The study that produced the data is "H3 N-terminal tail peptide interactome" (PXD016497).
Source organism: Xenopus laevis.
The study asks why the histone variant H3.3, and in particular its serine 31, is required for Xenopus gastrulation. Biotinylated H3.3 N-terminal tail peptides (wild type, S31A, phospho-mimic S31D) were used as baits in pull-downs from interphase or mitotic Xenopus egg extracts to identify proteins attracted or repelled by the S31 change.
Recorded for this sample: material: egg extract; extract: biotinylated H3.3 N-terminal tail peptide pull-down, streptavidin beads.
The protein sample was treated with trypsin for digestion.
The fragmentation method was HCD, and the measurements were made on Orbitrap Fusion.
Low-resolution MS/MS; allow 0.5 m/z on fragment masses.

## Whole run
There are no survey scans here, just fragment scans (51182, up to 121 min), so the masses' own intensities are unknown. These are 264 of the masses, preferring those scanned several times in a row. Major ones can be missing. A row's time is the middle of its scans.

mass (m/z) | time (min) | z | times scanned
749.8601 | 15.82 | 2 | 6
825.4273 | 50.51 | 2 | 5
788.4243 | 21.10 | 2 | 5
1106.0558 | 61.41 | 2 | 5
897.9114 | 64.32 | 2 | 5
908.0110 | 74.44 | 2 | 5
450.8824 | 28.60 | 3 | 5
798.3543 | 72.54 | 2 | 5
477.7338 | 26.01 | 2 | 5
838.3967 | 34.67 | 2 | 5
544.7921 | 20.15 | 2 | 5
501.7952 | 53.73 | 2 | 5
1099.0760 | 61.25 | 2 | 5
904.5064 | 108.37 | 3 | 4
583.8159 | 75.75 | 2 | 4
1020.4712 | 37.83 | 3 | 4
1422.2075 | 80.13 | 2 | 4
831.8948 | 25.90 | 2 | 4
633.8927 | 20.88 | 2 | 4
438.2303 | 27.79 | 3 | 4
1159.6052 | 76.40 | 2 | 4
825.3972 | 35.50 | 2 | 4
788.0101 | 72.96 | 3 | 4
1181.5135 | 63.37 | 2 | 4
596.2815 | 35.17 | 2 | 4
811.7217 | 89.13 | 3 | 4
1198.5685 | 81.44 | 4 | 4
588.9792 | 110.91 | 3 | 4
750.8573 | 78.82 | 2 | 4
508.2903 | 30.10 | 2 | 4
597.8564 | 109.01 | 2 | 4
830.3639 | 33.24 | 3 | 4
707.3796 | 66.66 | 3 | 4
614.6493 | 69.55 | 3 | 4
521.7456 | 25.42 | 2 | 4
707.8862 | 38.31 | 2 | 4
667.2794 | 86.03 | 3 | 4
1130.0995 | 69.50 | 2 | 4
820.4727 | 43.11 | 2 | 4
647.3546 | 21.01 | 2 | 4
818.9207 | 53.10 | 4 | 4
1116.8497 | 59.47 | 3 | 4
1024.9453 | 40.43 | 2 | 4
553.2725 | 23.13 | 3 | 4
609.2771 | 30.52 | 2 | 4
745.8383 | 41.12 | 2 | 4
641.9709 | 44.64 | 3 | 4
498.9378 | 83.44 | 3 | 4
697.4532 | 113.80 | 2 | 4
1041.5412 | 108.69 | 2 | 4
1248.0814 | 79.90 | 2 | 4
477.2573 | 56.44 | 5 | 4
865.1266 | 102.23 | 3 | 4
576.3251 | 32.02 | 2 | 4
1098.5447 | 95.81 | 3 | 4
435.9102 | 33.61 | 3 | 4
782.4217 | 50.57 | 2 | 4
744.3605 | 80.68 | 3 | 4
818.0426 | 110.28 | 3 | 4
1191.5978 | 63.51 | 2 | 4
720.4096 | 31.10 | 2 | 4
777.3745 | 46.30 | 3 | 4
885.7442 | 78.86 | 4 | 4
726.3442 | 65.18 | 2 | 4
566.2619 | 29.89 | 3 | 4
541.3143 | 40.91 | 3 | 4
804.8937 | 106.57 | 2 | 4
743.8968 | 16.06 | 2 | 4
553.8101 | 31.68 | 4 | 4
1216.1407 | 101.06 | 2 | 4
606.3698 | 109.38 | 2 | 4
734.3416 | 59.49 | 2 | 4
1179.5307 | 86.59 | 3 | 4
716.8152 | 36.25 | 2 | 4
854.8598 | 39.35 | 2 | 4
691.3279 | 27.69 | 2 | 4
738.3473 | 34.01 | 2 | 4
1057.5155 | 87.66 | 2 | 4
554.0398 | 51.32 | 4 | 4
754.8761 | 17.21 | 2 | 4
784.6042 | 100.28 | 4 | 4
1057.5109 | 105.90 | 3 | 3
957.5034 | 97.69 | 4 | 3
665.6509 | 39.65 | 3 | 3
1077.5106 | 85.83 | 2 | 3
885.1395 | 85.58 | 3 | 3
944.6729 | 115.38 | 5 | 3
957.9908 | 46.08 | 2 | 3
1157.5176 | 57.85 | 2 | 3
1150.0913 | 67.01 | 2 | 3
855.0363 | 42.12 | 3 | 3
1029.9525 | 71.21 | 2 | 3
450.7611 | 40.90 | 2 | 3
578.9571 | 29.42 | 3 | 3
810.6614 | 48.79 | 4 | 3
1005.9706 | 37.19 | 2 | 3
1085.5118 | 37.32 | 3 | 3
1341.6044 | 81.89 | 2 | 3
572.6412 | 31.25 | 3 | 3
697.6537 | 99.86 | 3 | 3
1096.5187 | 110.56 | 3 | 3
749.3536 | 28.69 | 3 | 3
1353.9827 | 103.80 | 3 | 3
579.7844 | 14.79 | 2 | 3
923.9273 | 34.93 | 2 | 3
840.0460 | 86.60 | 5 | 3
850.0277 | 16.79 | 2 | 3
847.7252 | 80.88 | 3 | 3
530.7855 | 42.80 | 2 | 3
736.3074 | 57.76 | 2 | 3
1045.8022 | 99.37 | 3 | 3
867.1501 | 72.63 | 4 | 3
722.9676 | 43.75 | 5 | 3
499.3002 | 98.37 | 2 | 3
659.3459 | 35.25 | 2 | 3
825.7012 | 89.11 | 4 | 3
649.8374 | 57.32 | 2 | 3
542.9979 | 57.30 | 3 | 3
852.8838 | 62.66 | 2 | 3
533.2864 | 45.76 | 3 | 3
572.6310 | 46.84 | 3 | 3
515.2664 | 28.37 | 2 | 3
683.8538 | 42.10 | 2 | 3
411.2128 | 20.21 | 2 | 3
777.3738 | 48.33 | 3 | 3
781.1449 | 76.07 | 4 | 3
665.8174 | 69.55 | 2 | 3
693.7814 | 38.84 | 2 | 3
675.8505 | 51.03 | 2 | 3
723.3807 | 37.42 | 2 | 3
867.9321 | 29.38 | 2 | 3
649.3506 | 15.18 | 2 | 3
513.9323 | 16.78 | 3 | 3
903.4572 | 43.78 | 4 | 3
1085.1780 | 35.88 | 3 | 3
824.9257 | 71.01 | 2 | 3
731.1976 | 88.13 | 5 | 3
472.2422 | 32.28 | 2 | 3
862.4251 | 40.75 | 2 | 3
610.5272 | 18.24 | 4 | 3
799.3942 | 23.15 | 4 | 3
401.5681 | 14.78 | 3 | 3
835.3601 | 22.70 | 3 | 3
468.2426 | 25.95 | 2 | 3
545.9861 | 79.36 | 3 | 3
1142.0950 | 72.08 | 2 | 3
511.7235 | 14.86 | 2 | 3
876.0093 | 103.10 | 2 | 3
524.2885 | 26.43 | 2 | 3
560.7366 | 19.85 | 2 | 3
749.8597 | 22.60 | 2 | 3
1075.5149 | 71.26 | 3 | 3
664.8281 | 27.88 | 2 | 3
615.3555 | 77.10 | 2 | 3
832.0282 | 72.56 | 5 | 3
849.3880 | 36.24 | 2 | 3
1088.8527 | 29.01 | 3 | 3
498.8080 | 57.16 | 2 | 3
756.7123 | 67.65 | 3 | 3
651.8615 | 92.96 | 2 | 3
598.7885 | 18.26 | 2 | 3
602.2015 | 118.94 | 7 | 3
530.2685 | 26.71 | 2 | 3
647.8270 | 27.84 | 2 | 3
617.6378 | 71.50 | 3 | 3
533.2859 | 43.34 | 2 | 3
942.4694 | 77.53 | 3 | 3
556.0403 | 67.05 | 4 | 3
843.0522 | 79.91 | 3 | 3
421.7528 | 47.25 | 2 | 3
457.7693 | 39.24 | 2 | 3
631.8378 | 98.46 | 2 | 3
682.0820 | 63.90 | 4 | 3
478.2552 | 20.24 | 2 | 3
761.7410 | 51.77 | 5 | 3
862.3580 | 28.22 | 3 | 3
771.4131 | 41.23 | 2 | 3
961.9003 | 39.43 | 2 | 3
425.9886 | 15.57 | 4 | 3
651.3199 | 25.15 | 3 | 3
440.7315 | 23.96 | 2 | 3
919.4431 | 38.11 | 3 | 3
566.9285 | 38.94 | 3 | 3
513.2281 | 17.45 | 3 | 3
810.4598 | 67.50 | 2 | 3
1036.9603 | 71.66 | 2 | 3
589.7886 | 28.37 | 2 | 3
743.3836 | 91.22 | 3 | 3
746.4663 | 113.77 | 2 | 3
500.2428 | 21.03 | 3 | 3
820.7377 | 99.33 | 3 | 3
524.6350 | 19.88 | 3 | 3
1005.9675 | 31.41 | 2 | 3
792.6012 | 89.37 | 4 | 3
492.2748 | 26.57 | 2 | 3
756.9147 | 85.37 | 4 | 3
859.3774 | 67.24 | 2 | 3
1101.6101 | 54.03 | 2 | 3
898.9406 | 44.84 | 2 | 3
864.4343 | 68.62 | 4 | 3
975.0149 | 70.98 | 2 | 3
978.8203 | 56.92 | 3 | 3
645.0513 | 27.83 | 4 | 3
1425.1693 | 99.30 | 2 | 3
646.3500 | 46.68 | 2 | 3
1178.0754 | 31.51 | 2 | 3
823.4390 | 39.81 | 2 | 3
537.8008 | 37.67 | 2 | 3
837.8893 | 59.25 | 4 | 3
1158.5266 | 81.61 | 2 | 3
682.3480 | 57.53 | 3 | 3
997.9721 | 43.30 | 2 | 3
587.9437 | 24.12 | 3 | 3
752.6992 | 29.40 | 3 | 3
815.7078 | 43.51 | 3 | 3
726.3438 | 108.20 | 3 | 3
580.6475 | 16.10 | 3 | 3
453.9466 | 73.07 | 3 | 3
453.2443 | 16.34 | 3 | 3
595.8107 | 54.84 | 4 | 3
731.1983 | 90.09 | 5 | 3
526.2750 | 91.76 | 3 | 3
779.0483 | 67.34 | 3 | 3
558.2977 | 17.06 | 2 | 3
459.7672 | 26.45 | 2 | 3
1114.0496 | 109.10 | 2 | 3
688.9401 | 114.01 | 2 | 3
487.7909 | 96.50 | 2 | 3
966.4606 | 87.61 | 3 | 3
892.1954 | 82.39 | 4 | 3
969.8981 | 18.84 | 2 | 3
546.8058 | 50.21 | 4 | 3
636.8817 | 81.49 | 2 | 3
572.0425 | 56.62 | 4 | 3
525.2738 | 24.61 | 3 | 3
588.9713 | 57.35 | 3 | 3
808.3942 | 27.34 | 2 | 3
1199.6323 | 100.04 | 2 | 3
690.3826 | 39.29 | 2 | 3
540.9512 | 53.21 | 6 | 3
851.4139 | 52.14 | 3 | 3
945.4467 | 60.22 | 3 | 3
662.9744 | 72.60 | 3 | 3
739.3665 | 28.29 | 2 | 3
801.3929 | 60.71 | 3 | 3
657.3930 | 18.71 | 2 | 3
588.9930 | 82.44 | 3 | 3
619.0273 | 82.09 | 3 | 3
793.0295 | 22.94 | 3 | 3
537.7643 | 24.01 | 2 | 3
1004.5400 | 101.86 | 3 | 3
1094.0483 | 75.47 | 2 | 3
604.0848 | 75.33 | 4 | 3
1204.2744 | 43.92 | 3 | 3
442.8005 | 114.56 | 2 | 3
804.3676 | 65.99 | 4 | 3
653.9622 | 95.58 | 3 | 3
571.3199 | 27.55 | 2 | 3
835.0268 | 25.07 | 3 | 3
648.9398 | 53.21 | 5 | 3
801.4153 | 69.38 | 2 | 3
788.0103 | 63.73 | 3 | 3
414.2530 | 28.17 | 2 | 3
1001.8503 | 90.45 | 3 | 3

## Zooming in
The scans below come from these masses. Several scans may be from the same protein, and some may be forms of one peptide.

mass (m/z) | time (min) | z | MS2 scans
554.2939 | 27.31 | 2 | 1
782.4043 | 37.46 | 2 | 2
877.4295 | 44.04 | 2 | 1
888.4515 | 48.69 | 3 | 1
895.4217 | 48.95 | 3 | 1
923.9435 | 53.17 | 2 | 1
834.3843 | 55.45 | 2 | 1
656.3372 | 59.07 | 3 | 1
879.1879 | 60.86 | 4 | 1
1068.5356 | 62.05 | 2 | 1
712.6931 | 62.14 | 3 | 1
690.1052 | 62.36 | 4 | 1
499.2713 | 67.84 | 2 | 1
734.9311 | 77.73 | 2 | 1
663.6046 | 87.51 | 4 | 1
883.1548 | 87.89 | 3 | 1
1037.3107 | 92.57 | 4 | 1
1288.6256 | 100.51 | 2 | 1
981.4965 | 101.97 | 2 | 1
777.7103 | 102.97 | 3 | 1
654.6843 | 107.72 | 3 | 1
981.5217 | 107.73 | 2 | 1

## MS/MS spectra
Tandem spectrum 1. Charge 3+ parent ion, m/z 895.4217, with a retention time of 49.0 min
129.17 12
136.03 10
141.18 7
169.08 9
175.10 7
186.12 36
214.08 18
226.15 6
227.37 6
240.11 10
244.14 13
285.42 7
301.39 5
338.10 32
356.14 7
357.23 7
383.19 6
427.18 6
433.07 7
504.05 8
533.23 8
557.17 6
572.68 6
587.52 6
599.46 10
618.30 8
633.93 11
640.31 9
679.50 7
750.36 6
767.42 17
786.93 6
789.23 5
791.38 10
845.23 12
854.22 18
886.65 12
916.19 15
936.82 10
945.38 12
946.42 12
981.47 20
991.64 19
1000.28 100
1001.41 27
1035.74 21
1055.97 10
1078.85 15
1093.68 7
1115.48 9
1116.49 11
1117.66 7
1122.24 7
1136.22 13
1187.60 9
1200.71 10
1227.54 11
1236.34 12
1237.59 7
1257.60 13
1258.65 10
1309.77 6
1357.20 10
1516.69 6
Peptide matches:
1) NVAENSAPALSDYNEKVDGSVADYR, probability 99%
Peak identities: 175.10 = y1 +R | 338.10 = y2 +Y | 227.37 = y3^2+ +D | 767.42 = y7 | 981.47 = y9 +VD | 916.19 = y16^2+ | 1000.28 = y18^2+ +PA | 1035.74 = y19^2+ +A | 1078.85 = y20^2+ +S | 1136.22 = y21^2+ +N | 1200.71 = y22^2+ +E | 1236.34 = y23^2+ +A | 214.08 = b2 +NV | 854.22 = b9 | 1116.49 = b22^2+ | 750.36 = y7-NH3 | 186.12 = a2 | 1227.54 = y23-NH3^2+ or y23-H2O^2+ | 136.03 = Y immonium

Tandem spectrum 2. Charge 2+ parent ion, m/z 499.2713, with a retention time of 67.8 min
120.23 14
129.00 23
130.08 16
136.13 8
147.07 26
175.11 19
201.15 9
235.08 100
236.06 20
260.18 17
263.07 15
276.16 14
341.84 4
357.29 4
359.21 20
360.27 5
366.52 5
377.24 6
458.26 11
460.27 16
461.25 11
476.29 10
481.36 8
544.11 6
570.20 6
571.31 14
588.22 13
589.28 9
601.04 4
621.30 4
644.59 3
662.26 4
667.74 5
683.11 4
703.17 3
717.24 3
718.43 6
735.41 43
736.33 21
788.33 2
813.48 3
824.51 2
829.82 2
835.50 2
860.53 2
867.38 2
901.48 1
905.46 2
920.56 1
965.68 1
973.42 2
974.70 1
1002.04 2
Peptide matches:
1) DFFQTVIK, probability 99%
Peak identities: 147.07 = y1 +K | 260.18 = y2 +I | 359.21 = y3 +V | 460.27 = y4 +T | 588.22 = y5 +Q | 735.41 = y6 +F | 263.07 = b2 +DF | 129.00 = y1-H2O | 571.31 = y5-NH3 | 718.43 = y6-NH3 | 621.30 = b5-H2O | 235.08 = a2 | 120.23 = F immonium | 360.27 = y3 13C | 736.33 = y6 13C

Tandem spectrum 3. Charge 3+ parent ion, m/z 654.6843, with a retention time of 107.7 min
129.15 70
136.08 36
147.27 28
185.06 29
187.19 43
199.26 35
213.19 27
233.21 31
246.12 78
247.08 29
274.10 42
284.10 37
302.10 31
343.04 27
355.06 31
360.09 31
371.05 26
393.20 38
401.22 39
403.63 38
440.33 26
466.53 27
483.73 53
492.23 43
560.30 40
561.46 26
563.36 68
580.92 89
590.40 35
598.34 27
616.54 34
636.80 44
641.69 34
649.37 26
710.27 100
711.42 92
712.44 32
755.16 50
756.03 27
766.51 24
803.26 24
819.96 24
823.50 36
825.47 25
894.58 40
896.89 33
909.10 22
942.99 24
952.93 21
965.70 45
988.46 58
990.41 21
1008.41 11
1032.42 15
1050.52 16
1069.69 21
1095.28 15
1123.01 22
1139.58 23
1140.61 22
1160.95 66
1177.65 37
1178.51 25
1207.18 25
Peptide matches:
1) AGIETTVIPDAAIFAVMSR, probability 99%
Peak identities: 393.20 = y3 +MSR | 492.23 = y4 +V | 563.36 = y5 +A | 710.27 = y6 +F | 823.50 = y7 +I | 894.58 = y8 +A | 965.70 = y9 +A | 483.73 = y9^2+ | 1177.65 = y11 +PD | 129.15 = b2 +AG | 1139.58 = b12 | 1178.51 = y11 13C

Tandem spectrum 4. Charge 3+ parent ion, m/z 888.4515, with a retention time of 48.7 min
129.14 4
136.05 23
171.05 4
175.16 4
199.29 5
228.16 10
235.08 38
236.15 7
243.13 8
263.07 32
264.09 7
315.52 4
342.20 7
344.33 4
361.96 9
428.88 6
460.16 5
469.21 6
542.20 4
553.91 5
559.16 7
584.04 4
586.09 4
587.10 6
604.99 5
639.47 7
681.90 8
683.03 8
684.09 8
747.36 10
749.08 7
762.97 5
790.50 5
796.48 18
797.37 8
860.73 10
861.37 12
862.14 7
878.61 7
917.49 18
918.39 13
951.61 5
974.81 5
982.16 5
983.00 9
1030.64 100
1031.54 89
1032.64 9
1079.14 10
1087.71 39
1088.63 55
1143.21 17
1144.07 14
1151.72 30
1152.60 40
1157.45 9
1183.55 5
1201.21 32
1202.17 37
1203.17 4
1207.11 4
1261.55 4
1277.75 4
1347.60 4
Peptide matches:
1) YVVQNPELEVQSPYTQQETVRR, probability 99%
Peak identities: 175.16 = y1 +R | 1277.75 = y10 | 639.47 = y10^2+ | 747.36 = y12^2+ +QS | 796.48 = y13^2+ +V | 861.37 = y14^2+ +E | 917.49 = y15^2+ +L | 982.16 = y16^2+ +E | 1030.64 = y17^2+ +P | 1087.71 = y18^2+ +N | 1151.72 = y19^2+ +Q | 1201.21 = y20^2+ +V | 263.07 = b2 +YV | 361.96 = b3 +V | 344.33 = b3-H2O | 235.08 = a2 | 136.05 = Y immonium

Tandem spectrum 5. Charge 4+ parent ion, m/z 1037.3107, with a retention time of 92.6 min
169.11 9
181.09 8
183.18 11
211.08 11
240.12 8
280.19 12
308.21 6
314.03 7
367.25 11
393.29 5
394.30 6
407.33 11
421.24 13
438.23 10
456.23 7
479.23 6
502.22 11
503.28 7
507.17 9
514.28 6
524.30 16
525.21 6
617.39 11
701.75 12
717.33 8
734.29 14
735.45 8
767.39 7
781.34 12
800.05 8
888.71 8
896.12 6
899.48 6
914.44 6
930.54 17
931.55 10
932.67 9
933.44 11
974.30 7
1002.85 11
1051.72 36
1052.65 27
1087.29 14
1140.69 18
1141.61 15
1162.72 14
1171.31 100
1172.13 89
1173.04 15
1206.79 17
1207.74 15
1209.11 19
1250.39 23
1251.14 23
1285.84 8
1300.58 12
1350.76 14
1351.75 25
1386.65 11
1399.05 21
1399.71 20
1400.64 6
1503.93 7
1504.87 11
Peptide matches:
1) QNAPIPLPVPLPLPTVSAPAAPTSELSTTTAPKEEKPEEK, probability 90%
Peak identities: 502.22 = y4 | 1285.84 = y11 | 1386.65 = y12 +T | 1051.72 = y19^2+ | 1087.29 = y20^2+ +A | 1171.31 = y22^2+ +PA | 781.34 = y22^3+ | 1206.79 = y23^2+ +A | 1250.39 = y24^2+ +S | 1399.05 = y27^2+ +PTV | 1503.93 = y29^2+ +PL | 314.03 = b3 +QNA | 524.30 = b5 +PI | 734.29 = b7 +PL | 930.54 = b9 +PV | 514.28 = b10^2+ +P | 1140.69 = b11 +L | 393.29 = b4-H2O | 394.30 = b4-NH3 | 507.17 = b5-NH3 | 717.33 = b7-NH3 | 1002.85 = y29^3+ or y18^2+ | 525.21 = b5 13C | 735.45 = b7 13C | 931.55 = b9 13C | 1141.61 = b11 13C

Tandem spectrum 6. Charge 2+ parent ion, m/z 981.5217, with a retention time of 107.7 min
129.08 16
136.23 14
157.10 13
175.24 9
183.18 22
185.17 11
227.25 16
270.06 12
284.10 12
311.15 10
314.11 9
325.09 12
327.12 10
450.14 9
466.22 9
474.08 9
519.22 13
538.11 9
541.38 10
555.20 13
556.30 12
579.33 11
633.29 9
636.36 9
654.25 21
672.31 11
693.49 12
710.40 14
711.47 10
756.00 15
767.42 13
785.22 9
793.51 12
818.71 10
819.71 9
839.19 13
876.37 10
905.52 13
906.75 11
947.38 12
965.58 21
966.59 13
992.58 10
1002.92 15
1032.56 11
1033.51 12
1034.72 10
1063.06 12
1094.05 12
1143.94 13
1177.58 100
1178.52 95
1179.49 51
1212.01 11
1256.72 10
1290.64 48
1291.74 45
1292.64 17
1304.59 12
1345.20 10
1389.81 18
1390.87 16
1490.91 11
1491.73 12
Same neutral mass as scan 3, at another charge and at about the same time. Recurring here: scan 3's b2, y6, y9 and y11.
Peptide matches:
1) AGIETTVIPDAAIFAVMSR, probability 90%
Peak identities: 175.24 = y1 +R | 710.40 = y6 | 965.58 = y9 +AAI | 1177.58 = y11 +PD | 1290.64 = y12 +I | 1389.81 = y13 +V | 1490.91 = y14 +T | 129.08 = b2 +AG | 672.31 = b7 | 157.10 = y1-H2O | 555.20 = b6-H2O | 767.42 = b8-H2O | 966.59 = y9 13C | 1291.74 = y12 13C | 1390.87 = y13 13C | 1491.73 = y14 13C

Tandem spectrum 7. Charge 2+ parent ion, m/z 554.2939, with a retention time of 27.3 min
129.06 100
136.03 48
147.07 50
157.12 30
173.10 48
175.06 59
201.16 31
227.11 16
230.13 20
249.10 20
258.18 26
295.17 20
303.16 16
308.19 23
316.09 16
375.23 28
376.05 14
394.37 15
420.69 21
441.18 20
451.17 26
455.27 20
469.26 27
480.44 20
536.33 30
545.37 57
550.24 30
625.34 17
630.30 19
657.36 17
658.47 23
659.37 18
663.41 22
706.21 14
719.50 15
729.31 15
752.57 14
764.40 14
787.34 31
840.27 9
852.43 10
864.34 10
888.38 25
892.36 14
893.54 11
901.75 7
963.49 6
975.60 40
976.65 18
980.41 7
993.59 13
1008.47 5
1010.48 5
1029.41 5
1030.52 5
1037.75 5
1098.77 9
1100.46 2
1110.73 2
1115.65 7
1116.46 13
Peptide matches:
1) QSQTIVFER, probability 99%
Peak identities: 175.06 = y1 +R | 451.17 = y3 +FE | 550.24 = y4 +V | 663.41 = y5 +I | 764.40 = y6 +T | 892.36 = y7 +Q | 657.36 = b6 | 157.12 = y1-H2O | 787.34 = b7-NH3 | 316.09 = a3 | 545.37 = prec-H2O^2+

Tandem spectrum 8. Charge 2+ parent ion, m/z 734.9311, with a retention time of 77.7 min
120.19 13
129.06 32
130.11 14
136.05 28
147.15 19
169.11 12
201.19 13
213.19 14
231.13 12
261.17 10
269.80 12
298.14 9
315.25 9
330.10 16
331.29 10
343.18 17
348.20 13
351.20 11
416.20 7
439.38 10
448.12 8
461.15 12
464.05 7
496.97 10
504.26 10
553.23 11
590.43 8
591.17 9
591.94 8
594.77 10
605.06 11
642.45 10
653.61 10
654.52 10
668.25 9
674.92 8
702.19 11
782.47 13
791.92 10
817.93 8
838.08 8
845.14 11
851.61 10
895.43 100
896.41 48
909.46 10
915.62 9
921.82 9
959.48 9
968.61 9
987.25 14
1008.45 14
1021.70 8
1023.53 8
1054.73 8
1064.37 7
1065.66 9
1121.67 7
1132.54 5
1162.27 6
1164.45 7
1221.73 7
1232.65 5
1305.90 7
Peptide matches:
1) FTVLLPSGTPLPAR, probability 90%
Peak identities: 343.18 = y3 +PAR | 553.23 = y5 +PL | 895.43 = y9 | 448.12 = y9^2+ | 1008.45 = y10 +L | 1121.67 = y11 +L | 348.20 = b3 +FTV | 461.15 = b4 +L | 231.13 = b2-H2O | 330.10 = b3-H2O | 896.41 = y9 13C

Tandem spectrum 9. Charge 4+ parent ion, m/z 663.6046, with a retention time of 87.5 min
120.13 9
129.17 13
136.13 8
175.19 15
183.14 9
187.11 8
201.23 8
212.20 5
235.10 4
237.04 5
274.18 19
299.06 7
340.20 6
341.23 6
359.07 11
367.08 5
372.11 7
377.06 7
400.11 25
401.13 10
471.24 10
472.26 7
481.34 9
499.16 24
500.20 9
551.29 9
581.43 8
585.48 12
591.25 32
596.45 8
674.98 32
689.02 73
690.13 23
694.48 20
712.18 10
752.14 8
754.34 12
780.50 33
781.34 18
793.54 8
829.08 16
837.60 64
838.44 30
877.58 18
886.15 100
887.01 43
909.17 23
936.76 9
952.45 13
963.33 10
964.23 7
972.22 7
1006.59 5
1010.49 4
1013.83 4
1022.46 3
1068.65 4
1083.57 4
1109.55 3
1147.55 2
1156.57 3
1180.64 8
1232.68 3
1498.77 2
Peptide matches:
1) FDHVPLATPNGDLLIRDLNFEVR, probability 99%
Peak identities: 175.19 = y1 +R | 274.18 = y2 +V | 694.48 = y11^2+ | 752.14 = y12^2+ +D | 837.60 = y14^2+ +NG | 886.15 = y15^2+ +P | 591.25 = y15^3+ | 936.76 = y16^2+ +T | 972.22 = y17^2+ +A | 400.11 = b3 +FDH | 499.16 = b4 +V | 596.45 = b5 +P | 689.02 = b13^2+ | 1180.64 = b21-H2O^2+ | 235.10 = a2 | 372.11 = a3 | 471.24 = a4 | 780.50 = y13^2+ or b7 | 793.54 = b15-H2O^2+ or b21^3+ | 120.13 = F immonium | 401.13 = b3 13C | 500.20 = b4 13C

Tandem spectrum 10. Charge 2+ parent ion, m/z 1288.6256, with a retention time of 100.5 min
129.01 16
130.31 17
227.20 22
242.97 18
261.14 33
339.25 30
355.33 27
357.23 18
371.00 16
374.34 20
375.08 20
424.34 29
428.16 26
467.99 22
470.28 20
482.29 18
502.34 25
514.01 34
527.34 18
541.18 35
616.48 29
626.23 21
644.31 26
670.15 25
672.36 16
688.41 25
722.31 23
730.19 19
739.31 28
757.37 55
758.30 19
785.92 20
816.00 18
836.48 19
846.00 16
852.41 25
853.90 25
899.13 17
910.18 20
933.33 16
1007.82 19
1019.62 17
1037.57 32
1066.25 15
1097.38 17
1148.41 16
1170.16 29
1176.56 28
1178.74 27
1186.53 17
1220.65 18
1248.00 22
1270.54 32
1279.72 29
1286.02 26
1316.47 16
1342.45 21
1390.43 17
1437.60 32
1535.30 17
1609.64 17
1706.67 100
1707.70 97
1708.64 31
Peptide matches:
1) ILGVSASEIPEGQETDDFWGALGGK, probability 90%
Peak identities: 261.14 = y3 +GGK | 374.34 = y4 +L | 502.34 = y6 +GA | 688.41 = y7 +W | 1609.64 = y15 | 1706.67 = y16 +P | 853.90 = y16^2+ | 1097.38 = y21^2+ | 227.20 = b2 +IL | 470.28 = b5 +GVS | 541.18 = b6 +A | 757.37 = b8 +SE | 129.01 = y1-H2O | 357.23 = y4-NH3 | 428.16 = y5-NH3 | 933.33 = y9-NH3 | 739.31 = b8-H2O | 852.41 = b9-H2O | 355.33 = a4 | 1279.72 = prec-H2O^2+ | 758.30 = b8 13C | 1707.70 = y16 13C

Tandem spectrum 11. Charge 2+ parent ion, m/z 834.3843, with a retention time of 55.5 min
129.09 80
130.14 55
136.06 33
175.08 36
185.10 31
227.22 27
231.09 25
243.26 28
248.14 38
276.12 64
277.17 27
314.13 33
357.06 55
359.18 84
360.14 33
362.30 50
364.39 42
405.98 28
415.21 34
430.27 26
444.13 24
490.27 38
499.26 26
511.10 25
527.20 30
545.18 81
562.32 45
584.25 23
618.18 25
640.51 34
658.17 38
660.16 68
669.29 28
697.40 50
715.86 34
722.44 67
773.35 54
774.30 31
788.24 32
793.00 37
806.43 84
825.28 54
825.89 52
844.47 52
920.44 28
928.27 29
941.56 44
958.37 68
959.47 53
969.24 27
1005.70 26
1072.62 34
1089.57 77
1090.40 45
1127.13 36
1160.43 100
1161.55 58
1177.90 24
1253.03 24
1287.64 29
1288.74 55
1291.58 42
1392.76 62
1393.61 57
Peptide matches:
1) QFTMAMNALDNNAAR, probability 99%
Peak identities: 175.08 = y1 +R | 545.18 = y5 | 660.16 = y6 +D | 773.35 = y7 +L | 844.47 = y8 +A | 958.37 = y9 +N | 1089.57 = y10 +M | 1160.43 = y11 +A | 1291.58 = y12 +M | 1392.76 = y13 +T | 276.12 = b2 +QF | 527.20 = y5-H2O | 359.18 = b3-H2O | 490.27 = b4-H2O | 248.14 = a2 | 825.28 = prec-H2O^2+ | 774.30 = y7 13C | 959.47 = y9 13C | 1090.40 = y10 13C | 1161.55 = y11 13C | 1393.61 = y13 13C

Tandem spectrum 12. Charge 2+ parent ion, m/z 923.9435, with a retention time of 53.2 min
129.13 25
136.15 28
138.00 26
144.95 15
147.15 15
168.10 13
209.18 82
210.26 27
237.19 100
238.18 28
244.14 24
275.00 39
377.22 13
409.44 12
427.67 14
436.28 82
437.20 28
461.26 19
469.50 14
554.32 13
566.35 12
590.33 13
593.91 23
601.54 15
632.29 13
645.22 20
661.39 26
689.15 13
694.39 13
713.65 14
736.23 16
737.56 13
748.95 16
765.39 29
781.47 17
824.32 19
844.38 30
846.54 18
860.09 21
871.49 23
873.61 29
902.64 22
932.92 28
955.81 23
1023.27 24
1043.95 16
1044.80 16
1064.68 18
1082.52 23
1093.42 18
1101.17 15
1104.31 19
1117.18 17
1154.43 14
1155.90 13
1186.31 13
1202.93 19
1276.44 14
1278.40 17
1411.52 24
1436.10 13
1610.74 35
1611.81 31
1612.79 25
Peptide matches:
1) HVSIQEAEEYAESVGAK, probability 98%
Peak identities: 147.15 = y1 +K | 275.00 = y3 +GA | 461.26 = y5 +SV | 590.33 = y6 +E | 661.39 = y7 +A | 824.32 = y8 +Y | 1082.52 = y10 +EE | 1610.74 = y15 | 237.19 = b2 +HV | 694.39 = b6 | 765.39 = b7 +A | 593.91 = b10^2+ +EEY | 129.13 = y1-H2O | 846.54 = y16-H2O^2+ | 209.18 = a2 | 136.15 = Y immonium | 1611.81 = y15 13C

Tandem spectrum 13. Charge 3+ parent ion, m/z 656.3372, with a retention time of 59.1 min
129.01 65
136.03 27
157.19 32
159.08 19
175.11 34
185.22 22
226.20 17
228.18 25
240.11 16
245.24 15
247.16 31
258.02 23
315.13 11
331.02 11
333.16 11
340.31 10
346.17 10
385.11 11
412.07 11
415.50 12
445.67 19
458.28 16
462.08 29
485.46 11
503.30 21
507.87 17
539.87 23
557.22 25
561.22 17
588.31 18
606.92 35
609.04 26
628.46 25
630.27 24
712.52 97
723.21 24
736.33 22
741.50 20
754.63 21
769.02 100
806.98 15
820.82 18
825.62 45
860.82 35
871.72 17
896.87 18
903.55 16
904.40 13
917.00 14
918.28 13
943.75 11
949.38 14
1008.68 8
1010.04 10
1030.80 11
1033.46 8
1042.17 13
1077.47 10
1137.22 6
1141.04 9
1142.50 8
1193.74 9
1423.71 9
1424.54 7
Peptide matches:
1) KRIEPPVEEDDDIIALD, probability 99%
Peak identities: 247.16 = y2 +LD | 949.38 = b8 | 539.87 = b9^2+ +E | 1193.74 = b10 +D | 1423.71 = b12 +DD | 712.52 = b12^2+ | 769.02 = b13^2+ +I | 825.62 = b14^2+ +I | 860.82 = b15^2+ +A | 588.31 = b10-H2O^2+ | 1424.54 = b12 13C

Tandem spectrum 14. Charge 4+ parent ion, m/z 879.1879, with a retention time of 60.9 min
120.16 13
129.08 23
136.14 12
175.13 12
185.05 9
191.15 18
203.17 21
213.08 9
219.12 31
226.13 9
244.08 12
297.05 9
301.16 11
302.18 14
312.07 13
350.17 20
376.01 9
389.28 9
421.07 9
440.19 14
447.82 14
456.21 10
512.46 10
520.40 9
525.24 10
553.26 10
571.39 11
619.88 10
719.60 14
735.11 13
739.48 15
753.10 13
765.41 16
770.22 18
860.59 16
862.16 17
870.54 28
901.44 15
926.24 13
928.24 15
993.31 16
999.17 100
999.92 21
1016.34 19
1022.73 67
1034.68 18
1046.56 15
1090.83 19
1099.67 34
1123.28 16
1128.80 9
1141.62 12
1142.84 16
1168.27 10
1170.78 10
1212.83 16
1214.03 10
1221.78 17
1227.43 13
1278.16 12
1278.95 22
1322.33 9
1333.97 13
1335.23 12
Peptide matches:
1) FAMVAPDVQIEDGKGTILISSEAGETDANNHRK, probability 99%
Peak identities: 440.19 = y3 +HRK | 739.48 = y6 +ANN | 1141.62 = y10 | 571.39 = y10^2+ | 1099.67 = y21^2+ | 1221.78 = y23^2+ +ED | 1278.16 = y24^2+ +I | 999.17 = y28^3+ | 1022.73 = y29^3+ +A | 219.12 = b2 +FA | 350.17 = b3 +M | 520.40 = b5 +VA | 129.08 = y1-H2O | 1034.68 = b20-H2O^2+ | 1142.84 = b22-H2O^2+ | 191.15 = a2 | 928.24 = y17^2+ or y26^3+ | 1212.83 = y11 or y23-H2O^2+ | 120.16 = F immonium

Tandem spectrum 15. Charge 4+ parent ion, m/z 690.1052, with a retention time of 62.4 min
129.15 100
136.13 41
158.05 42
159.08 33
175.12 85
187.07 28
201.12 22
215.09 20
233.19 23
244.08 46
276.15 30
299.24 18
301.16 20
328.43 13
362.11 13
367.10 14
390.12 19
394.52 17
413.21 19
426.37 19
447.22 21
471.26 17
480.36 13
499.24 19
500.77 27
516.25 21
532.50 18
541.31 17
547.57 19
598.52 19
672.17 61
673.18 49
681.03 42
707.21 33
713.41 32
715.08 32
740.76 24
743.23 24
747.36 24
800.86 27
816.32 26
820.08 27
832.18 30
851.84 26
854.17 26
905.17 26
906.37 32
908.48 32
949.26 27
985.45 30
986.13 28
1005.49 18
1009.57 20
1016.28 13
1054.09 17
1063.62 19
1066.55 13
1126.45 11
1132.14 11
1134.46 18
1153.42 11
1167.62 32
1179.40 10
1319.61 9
Peptide matches: no peptide assigned

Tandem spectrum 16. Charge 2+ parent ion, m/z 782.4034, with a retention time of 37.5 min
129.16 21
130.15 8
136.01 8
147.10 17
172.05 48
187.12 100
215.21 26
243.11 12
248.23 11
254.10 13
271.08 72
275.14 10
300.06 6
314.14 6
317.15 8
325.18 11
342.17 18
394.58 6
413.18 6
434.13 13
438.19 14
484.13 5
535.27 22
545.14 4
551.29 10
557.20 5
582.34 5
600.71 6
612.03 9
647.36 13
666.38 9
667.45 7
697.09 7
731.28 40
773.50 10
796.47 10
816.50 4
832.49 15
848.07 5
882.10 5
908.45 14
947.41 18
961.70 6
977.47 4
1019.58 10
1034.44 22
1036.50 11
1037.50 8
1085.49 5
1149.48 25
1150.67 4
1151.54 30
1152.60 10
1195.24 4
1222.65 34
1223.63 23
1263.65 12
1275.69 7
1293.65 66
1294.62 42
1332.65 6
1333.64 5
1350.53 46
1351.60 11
Peptide matches:
1) NGVAADQLEDIYKK, probability 99%
Peak identities: 147.10 = y1 +K | 275.14 = y2 +K | 438.19 = y3 +Y | 551.29 = y4 +I | 666.38 = y5 +D | 908.45 = y7 +LE | 1036.50 = y8 +Q | 1151.54 = y9 +D | 1222.65 = y10 +A | 612.03 = y10^2+ | 1293.65 = y11 +A | 647.36 = y11^2+ | 697.09 = y12^2+ +V | 172.05 = b2 +NG | 271.08 = b3 +V | 342.17 = b4 +A | 413.18 = b5 +A | 129.16 = y1-H2O | 1019.58 = y8-NH3 | 1275.69 = y11-H2O | 254.10 = b3-NH3 | 325.18 = b4-NH3 | 243.11 = a3 | 314.14 = a4 | 773.50 = prec-H2O^2+ | 136.01 = Y immonium | 1037.50 = y8 13C | 1152.60 = y9 13C | 1223.63 = y10 13C | 1294.62 = y11 13C

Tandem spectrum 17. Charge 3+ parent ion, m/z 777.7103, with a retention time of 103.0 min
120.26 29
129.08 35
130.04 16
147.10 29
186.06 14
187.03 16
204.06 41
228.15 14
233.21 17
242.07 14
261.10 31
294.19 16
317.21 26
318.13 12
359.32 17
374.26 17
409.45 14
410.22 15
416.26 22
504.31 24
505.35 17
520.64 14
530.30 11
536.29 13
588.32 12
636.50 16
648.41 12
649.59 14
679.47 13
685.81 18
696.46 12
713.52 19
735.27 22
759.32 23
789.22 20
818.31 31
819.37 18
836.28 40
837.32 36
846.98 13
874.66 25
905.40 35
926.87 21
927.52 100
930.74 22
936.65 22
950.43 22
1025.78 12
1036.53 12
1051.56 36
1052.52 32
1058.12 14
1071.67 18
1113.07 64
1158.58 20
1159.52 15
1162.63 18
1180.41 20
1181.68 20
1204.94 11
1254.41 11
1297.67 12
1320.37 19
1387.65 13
Peptide matches:
1) GRADTSFTLSDEDFMELVLGK, probability 99%
Peak identities: 147.10 = y1 +K | 204.06 = y2 +G | 317.21 = y3 +L | 416.26 = y4 +V | 1051.56 = y9 | 1180.41 = y10 +E | 648.41 = y11^2+ +D | 588.32 = b6 | 735.27 = b7 +F | 836.28 = b8 +T | 1036.53 = b10 +LS | 129.08 = y1-H2O | 187.03 = y2-NH3 | 818.31 = b8-H2O | 186.06 = a2 or y2-H2O | 819.37 = b8-H2O 13C

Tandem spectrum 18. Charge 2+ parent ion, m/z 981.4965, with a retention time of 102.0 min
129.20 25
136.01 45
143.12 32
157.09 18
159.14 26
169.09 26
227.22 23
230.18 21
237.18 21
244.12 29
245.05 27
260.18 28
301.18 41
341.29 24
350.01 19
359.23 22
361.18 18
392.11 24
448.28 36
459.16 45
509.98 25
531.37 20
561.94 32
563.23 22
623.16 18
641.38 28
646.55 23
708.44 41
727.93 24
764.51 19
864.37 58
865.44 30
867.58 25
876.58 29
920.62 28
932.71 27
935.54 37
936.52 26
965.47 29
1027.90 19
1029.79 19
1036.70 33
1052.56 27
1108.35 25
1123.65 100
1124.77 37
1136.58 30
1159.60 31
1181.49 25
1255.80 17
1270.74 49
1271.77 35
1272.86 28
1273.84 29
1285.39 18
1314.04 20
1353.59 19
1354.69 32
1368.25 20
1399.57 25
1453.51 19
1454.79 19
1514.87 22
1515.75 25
Peptide matches:
1) AAASFDEFSTAGVFLSTLK, probability 99%
Peak identities: 260.18 = y2 +LK | 361.18 = y3 +T | 708.44 = y6 +FLS | 864.37 = y8 +GV | 935.54 = y9 +A | 1036.70 = y10 +T | 1123.65 = y11 +S | 1270.74 = y12 +F | 1514.87 = y14 +DE | 143.12 = b2 +AA | 301.18 = b4 +AS | 563.23 = b6 +FD | 129.20 = y1-H2O | 509.98 = y10-H2O^2+ | 448.28 = y4 or b5 | 865.44 = y8 13C | 936.52 = y9 13C | 1124.77 = y11 13C | 1271.77 = y12 13C | 1515.75 = y14 13C

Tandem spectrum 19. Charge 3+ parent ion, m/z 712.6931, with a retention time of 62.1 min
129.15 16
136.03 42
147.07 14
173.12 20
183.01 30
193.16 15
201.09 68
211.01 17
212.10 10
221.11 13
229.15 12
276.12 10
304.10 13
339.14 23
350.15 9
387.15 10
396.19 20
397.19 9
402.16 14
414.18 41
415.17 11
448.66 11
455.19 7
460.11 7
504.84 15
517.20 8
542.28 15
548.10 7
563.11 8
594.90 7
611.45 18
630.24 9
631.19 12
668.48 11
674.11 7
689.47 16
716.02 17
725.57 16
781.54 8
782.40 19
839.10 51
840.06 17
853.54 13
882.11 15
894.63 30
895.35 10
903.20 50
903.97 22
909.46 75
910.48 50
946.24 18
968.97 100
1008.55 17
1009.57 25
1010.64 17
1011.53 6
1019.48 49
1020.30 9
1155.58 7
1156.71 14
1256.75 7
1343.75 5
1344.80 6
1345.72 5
Peptide matches:
1) EVQGYESSTFVGYFKPGIK, probability 99%
Peak identities: 147.07 = y1 +K | 542.28 = y5 | 689.47 = y6 +F | 909.46 = y8 +GY | 455.19 = y8^2+ | 1008.55 = y9 +V | 504.84 = y9^2+ | 1155.58 = y10 +F | 1256.75 = y11 +T | 1343.75 = y12 +S | 448.66 = y12^3+ | 716.02 = y13^2+ +S | 229.15 = b2 +EV | 129.15 = y1-H2O | 211.01 = b2-H2O | 339.14 = b3-H2O | 201.09 = a2 | 396.19 = b4-H2O or y4-H2O | 414.18 = y4 or b4 | 136.03 = Y immonium

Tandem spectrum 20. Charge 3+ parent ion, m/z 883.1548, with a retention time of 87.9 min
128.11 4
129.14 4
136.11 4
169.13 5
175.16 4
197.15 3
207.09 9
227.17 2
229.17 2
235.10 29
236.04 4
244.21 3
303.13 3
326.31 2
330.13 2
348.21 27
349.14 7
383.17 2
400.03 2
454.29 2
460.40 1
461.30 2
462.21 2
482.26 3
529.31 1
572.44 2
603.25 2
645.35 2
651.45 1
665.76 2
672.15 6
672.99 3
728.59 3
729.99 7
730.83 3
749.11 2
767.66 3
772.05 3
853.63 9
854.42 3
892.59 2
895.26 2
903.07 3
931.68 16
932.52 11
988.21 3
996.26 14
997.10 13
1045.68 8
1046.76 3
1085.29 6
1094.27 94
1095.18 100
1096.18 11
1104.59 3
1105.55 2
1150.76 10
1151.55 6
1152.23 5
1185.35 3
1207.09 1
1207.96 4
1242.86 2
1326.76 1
Peptide matches:
1) SFLLPVEGVYSIPGRGTVVTGTLER, probability 99%
Peak identities: 175.16 = y1 +R | 672.15 = y13^2+ | 728.59 = y14^2+ +I | 772.05 = y15^2+ +S | 853.63 = y16^2+ +Y | 903.07 = y17^2+ +V | 931.68 = y18^2+ +G | 996.26 = y19^2+ +E | 1045.68 = y20^2+ +V | 1094.27 = y21^2+ +P | 1150.76 = y22^2+ +L | 235.10 = b2 +SF | 348.21 = b3 +L | 461.30 = b4 +L | 330.13 = b3-H2O | 207.09 = a2 | 136.11 = Y immonium

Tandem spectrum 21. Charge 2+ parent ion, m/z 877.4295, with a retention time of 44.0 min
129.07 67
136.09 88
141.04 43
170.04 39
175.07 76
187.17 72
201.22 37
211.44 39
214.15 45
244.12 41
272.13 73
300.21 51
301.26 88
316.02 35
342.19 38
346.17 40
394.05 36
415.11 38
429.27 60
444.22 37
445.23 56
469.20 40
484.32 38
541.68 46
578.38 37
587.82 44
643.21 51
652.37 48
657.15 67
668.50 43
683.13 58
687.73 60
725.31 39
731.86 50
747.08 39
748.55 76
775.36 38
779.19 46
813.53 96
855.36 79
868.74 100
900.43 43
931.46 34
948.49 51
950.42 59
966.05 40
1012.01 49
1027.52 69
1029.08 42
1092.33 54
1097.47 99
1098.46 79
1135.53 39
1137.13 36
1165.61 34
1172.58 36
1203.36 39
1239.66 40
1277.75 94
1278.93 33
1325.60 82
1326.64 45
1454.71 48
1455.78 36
Peptide matches:
1) IWEEVNQATNRPEAP, probability 99%
Peak identities: 187.17 = y2 +AP | 316.02 = y3 +E | 683.13 = y6 +NRP | 855.36 = y8 +AT | 1097.47 = y10 +NQ | 1325.60 = y12 +EV | 1454.71 = y13 +E | 300.21 = b2 +IW | 429.27 = b3 +E | 657.15 = b5 +EV | 272.13 = a2 | 868.74 = prec-H2O^2+ | 1098.46 = y10 13C | 1326.64 = y12 13C | 1455.78 = y13 13C

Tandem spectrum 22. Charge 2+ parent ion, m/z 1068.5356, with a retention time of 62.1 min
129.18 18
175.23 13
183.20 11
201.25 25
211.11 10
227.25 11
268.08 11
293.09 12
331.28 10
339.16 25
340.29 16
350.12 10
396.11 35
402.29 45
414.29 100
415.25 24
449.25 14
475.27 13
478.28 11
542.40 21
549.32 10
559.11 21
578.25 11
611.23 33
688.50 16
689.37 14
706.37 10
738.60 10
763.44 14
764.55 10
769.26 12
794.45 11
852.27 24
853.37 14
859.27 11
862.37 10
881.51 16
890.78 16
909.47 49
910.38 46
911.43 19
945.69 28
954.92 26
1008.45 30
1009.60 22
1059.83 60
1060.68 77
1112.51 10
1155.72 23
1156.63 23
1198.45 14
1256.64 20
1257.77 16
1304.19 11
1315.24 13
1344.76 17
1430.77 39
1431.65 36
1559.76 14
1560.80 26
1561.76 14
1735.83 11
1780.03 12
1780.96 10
The same neutral mass as scan 19, at another charge and at about the same time. Shared peaks include scan 19's y5, y8, y9, y10 and y11.
Peptide matches:
1) EVQGYESSTFVGYFKPGIK, probability 99%
Peak identities: 542.40 = y5 | 909.47 = y8 +GYF | 1008.45 = y9 +V | 1155.72 = y10 +F | 578.25 = y10^2+ | 1256.64 = y11 +T | 1430.77 = y13 +SS | 1559.76 = y14 +E | 1780.03 = y16 +GY | 890.78 = y16^2+ | 706.37 = b6 | 129.18 = y1-H2O | 945.69 = y17-H2O^2+ | 211.11 = b2-H2O | 339.16 = b3-H2O | 559.11 = b5-H2O | 862.37 = b8-H2O | 201.25 = a2 | 549.32 = a5 | 396.11 = b4-H2O or y4-H2O | 414.29 = y4 or b4 | 852.27 = y7 or a8 | 1059.83 = prec-H2O^2+ | 1009.60 = y9 13C | 1257.77 = y11 13C | 1431.65 = y13 13C | 1780.96 = y16 13C

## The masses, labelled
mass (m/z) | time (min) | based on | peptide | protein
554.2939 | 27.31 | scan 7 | QSQTIVFER | pof1b.L
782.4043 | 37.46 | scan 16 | NGVAADQLEDIYKK | rpl5-b
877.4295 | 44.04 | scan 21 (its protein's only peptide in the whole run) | IWEEVNQATNRPEAP | Large ribosomal subunit protein bL19m (A0A974CV22) (rests on one peptide)
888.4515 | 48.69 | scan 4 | YVVQNPELEVQSPYTQQETVRR | pof1b.L
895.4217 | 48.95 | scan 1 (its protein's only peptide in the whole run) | NVAENSAPALSDYNEKVDGSVADYR | ocln (rests on one peptide)
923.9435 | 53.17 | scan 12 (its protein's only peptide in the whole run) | HVSIQEAEEYAESVGAK | rab21.L (rests on one peptide)
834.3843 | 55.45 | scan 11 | QFTMAMNALDNNAAR | uba2-a (or a close relative)
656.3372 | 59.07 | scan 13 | KRIEPPVEEDDDIIALD | uba2-a (or a close relative)
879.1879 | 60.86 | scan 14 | FAMVAPDVQIEDGKGTILISSEAGETDANNHRK | uba2-a (or a close relative)
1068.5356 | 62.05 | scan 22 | EVQGYESSTFVGYFKPGIK | gsn.S
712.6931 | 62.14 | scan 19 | EVQGYESSTFVGYFKPGIK | gsn.S
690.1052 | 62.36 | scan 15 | not assigned | -
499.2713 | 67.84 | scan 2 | DFFQTVIK | gstk1.L
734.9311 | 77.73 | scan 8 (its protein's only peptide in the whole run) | FTVLLPSGTPLPAR | hspa14-a (or a close relative) (rests on one peptide)
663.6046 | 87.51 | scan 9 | FDHVPLATPNGDLLIRDLNFEVR | abcd3.S
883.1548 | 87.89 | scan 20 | SFLLPVEGVYSIPGRGTVVTGTLER | Elongation factor Tu (A0A8J1LYE7)
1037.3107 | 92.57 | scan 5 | QNAPIPLPVPLPLPTVSAPAAPTSELSTTTAPKEEKPEEK | rad23b.S
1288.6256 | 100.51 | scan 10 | ILGVSASEIPEGQETDDFWGALGGK | gsn.S
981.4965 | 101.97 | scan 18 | AAASFDEFSTAGVFLSTLK | ncaph
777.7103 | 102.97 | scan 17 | GRADTSFTLSDEDFMELVLGK | hsd17b4.L
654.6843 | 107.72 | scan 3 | AGIETTVIPDAAIFAVMSR | eif2b2.L
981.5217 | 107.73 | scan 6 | AGIETTVIPDAAIFAVMSR | eif2b2.L

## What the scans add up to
- Scans 4 and 7: 2 peptides of Protein POF1B isoform X1 (pof1b.L, A0A8J1LI08). These scans cover residues 205-226 and 704-712 of its 725 residues.
- Scans 10, 19 and 22: 2 peptides of Gelsolin (gsn.S, A0A8J0TN99). These scans cover residues 113-131 and 594-618 of its 751 residues.
- Scans 11, 13 and 14: 3 peptides of SUMO-activating enzyme subunit 2-A (uba2-a, Q642Q1). These scans cover residues 108-122, 471-503 and 625-641 of its 641 residues. Each could also come from a close relative.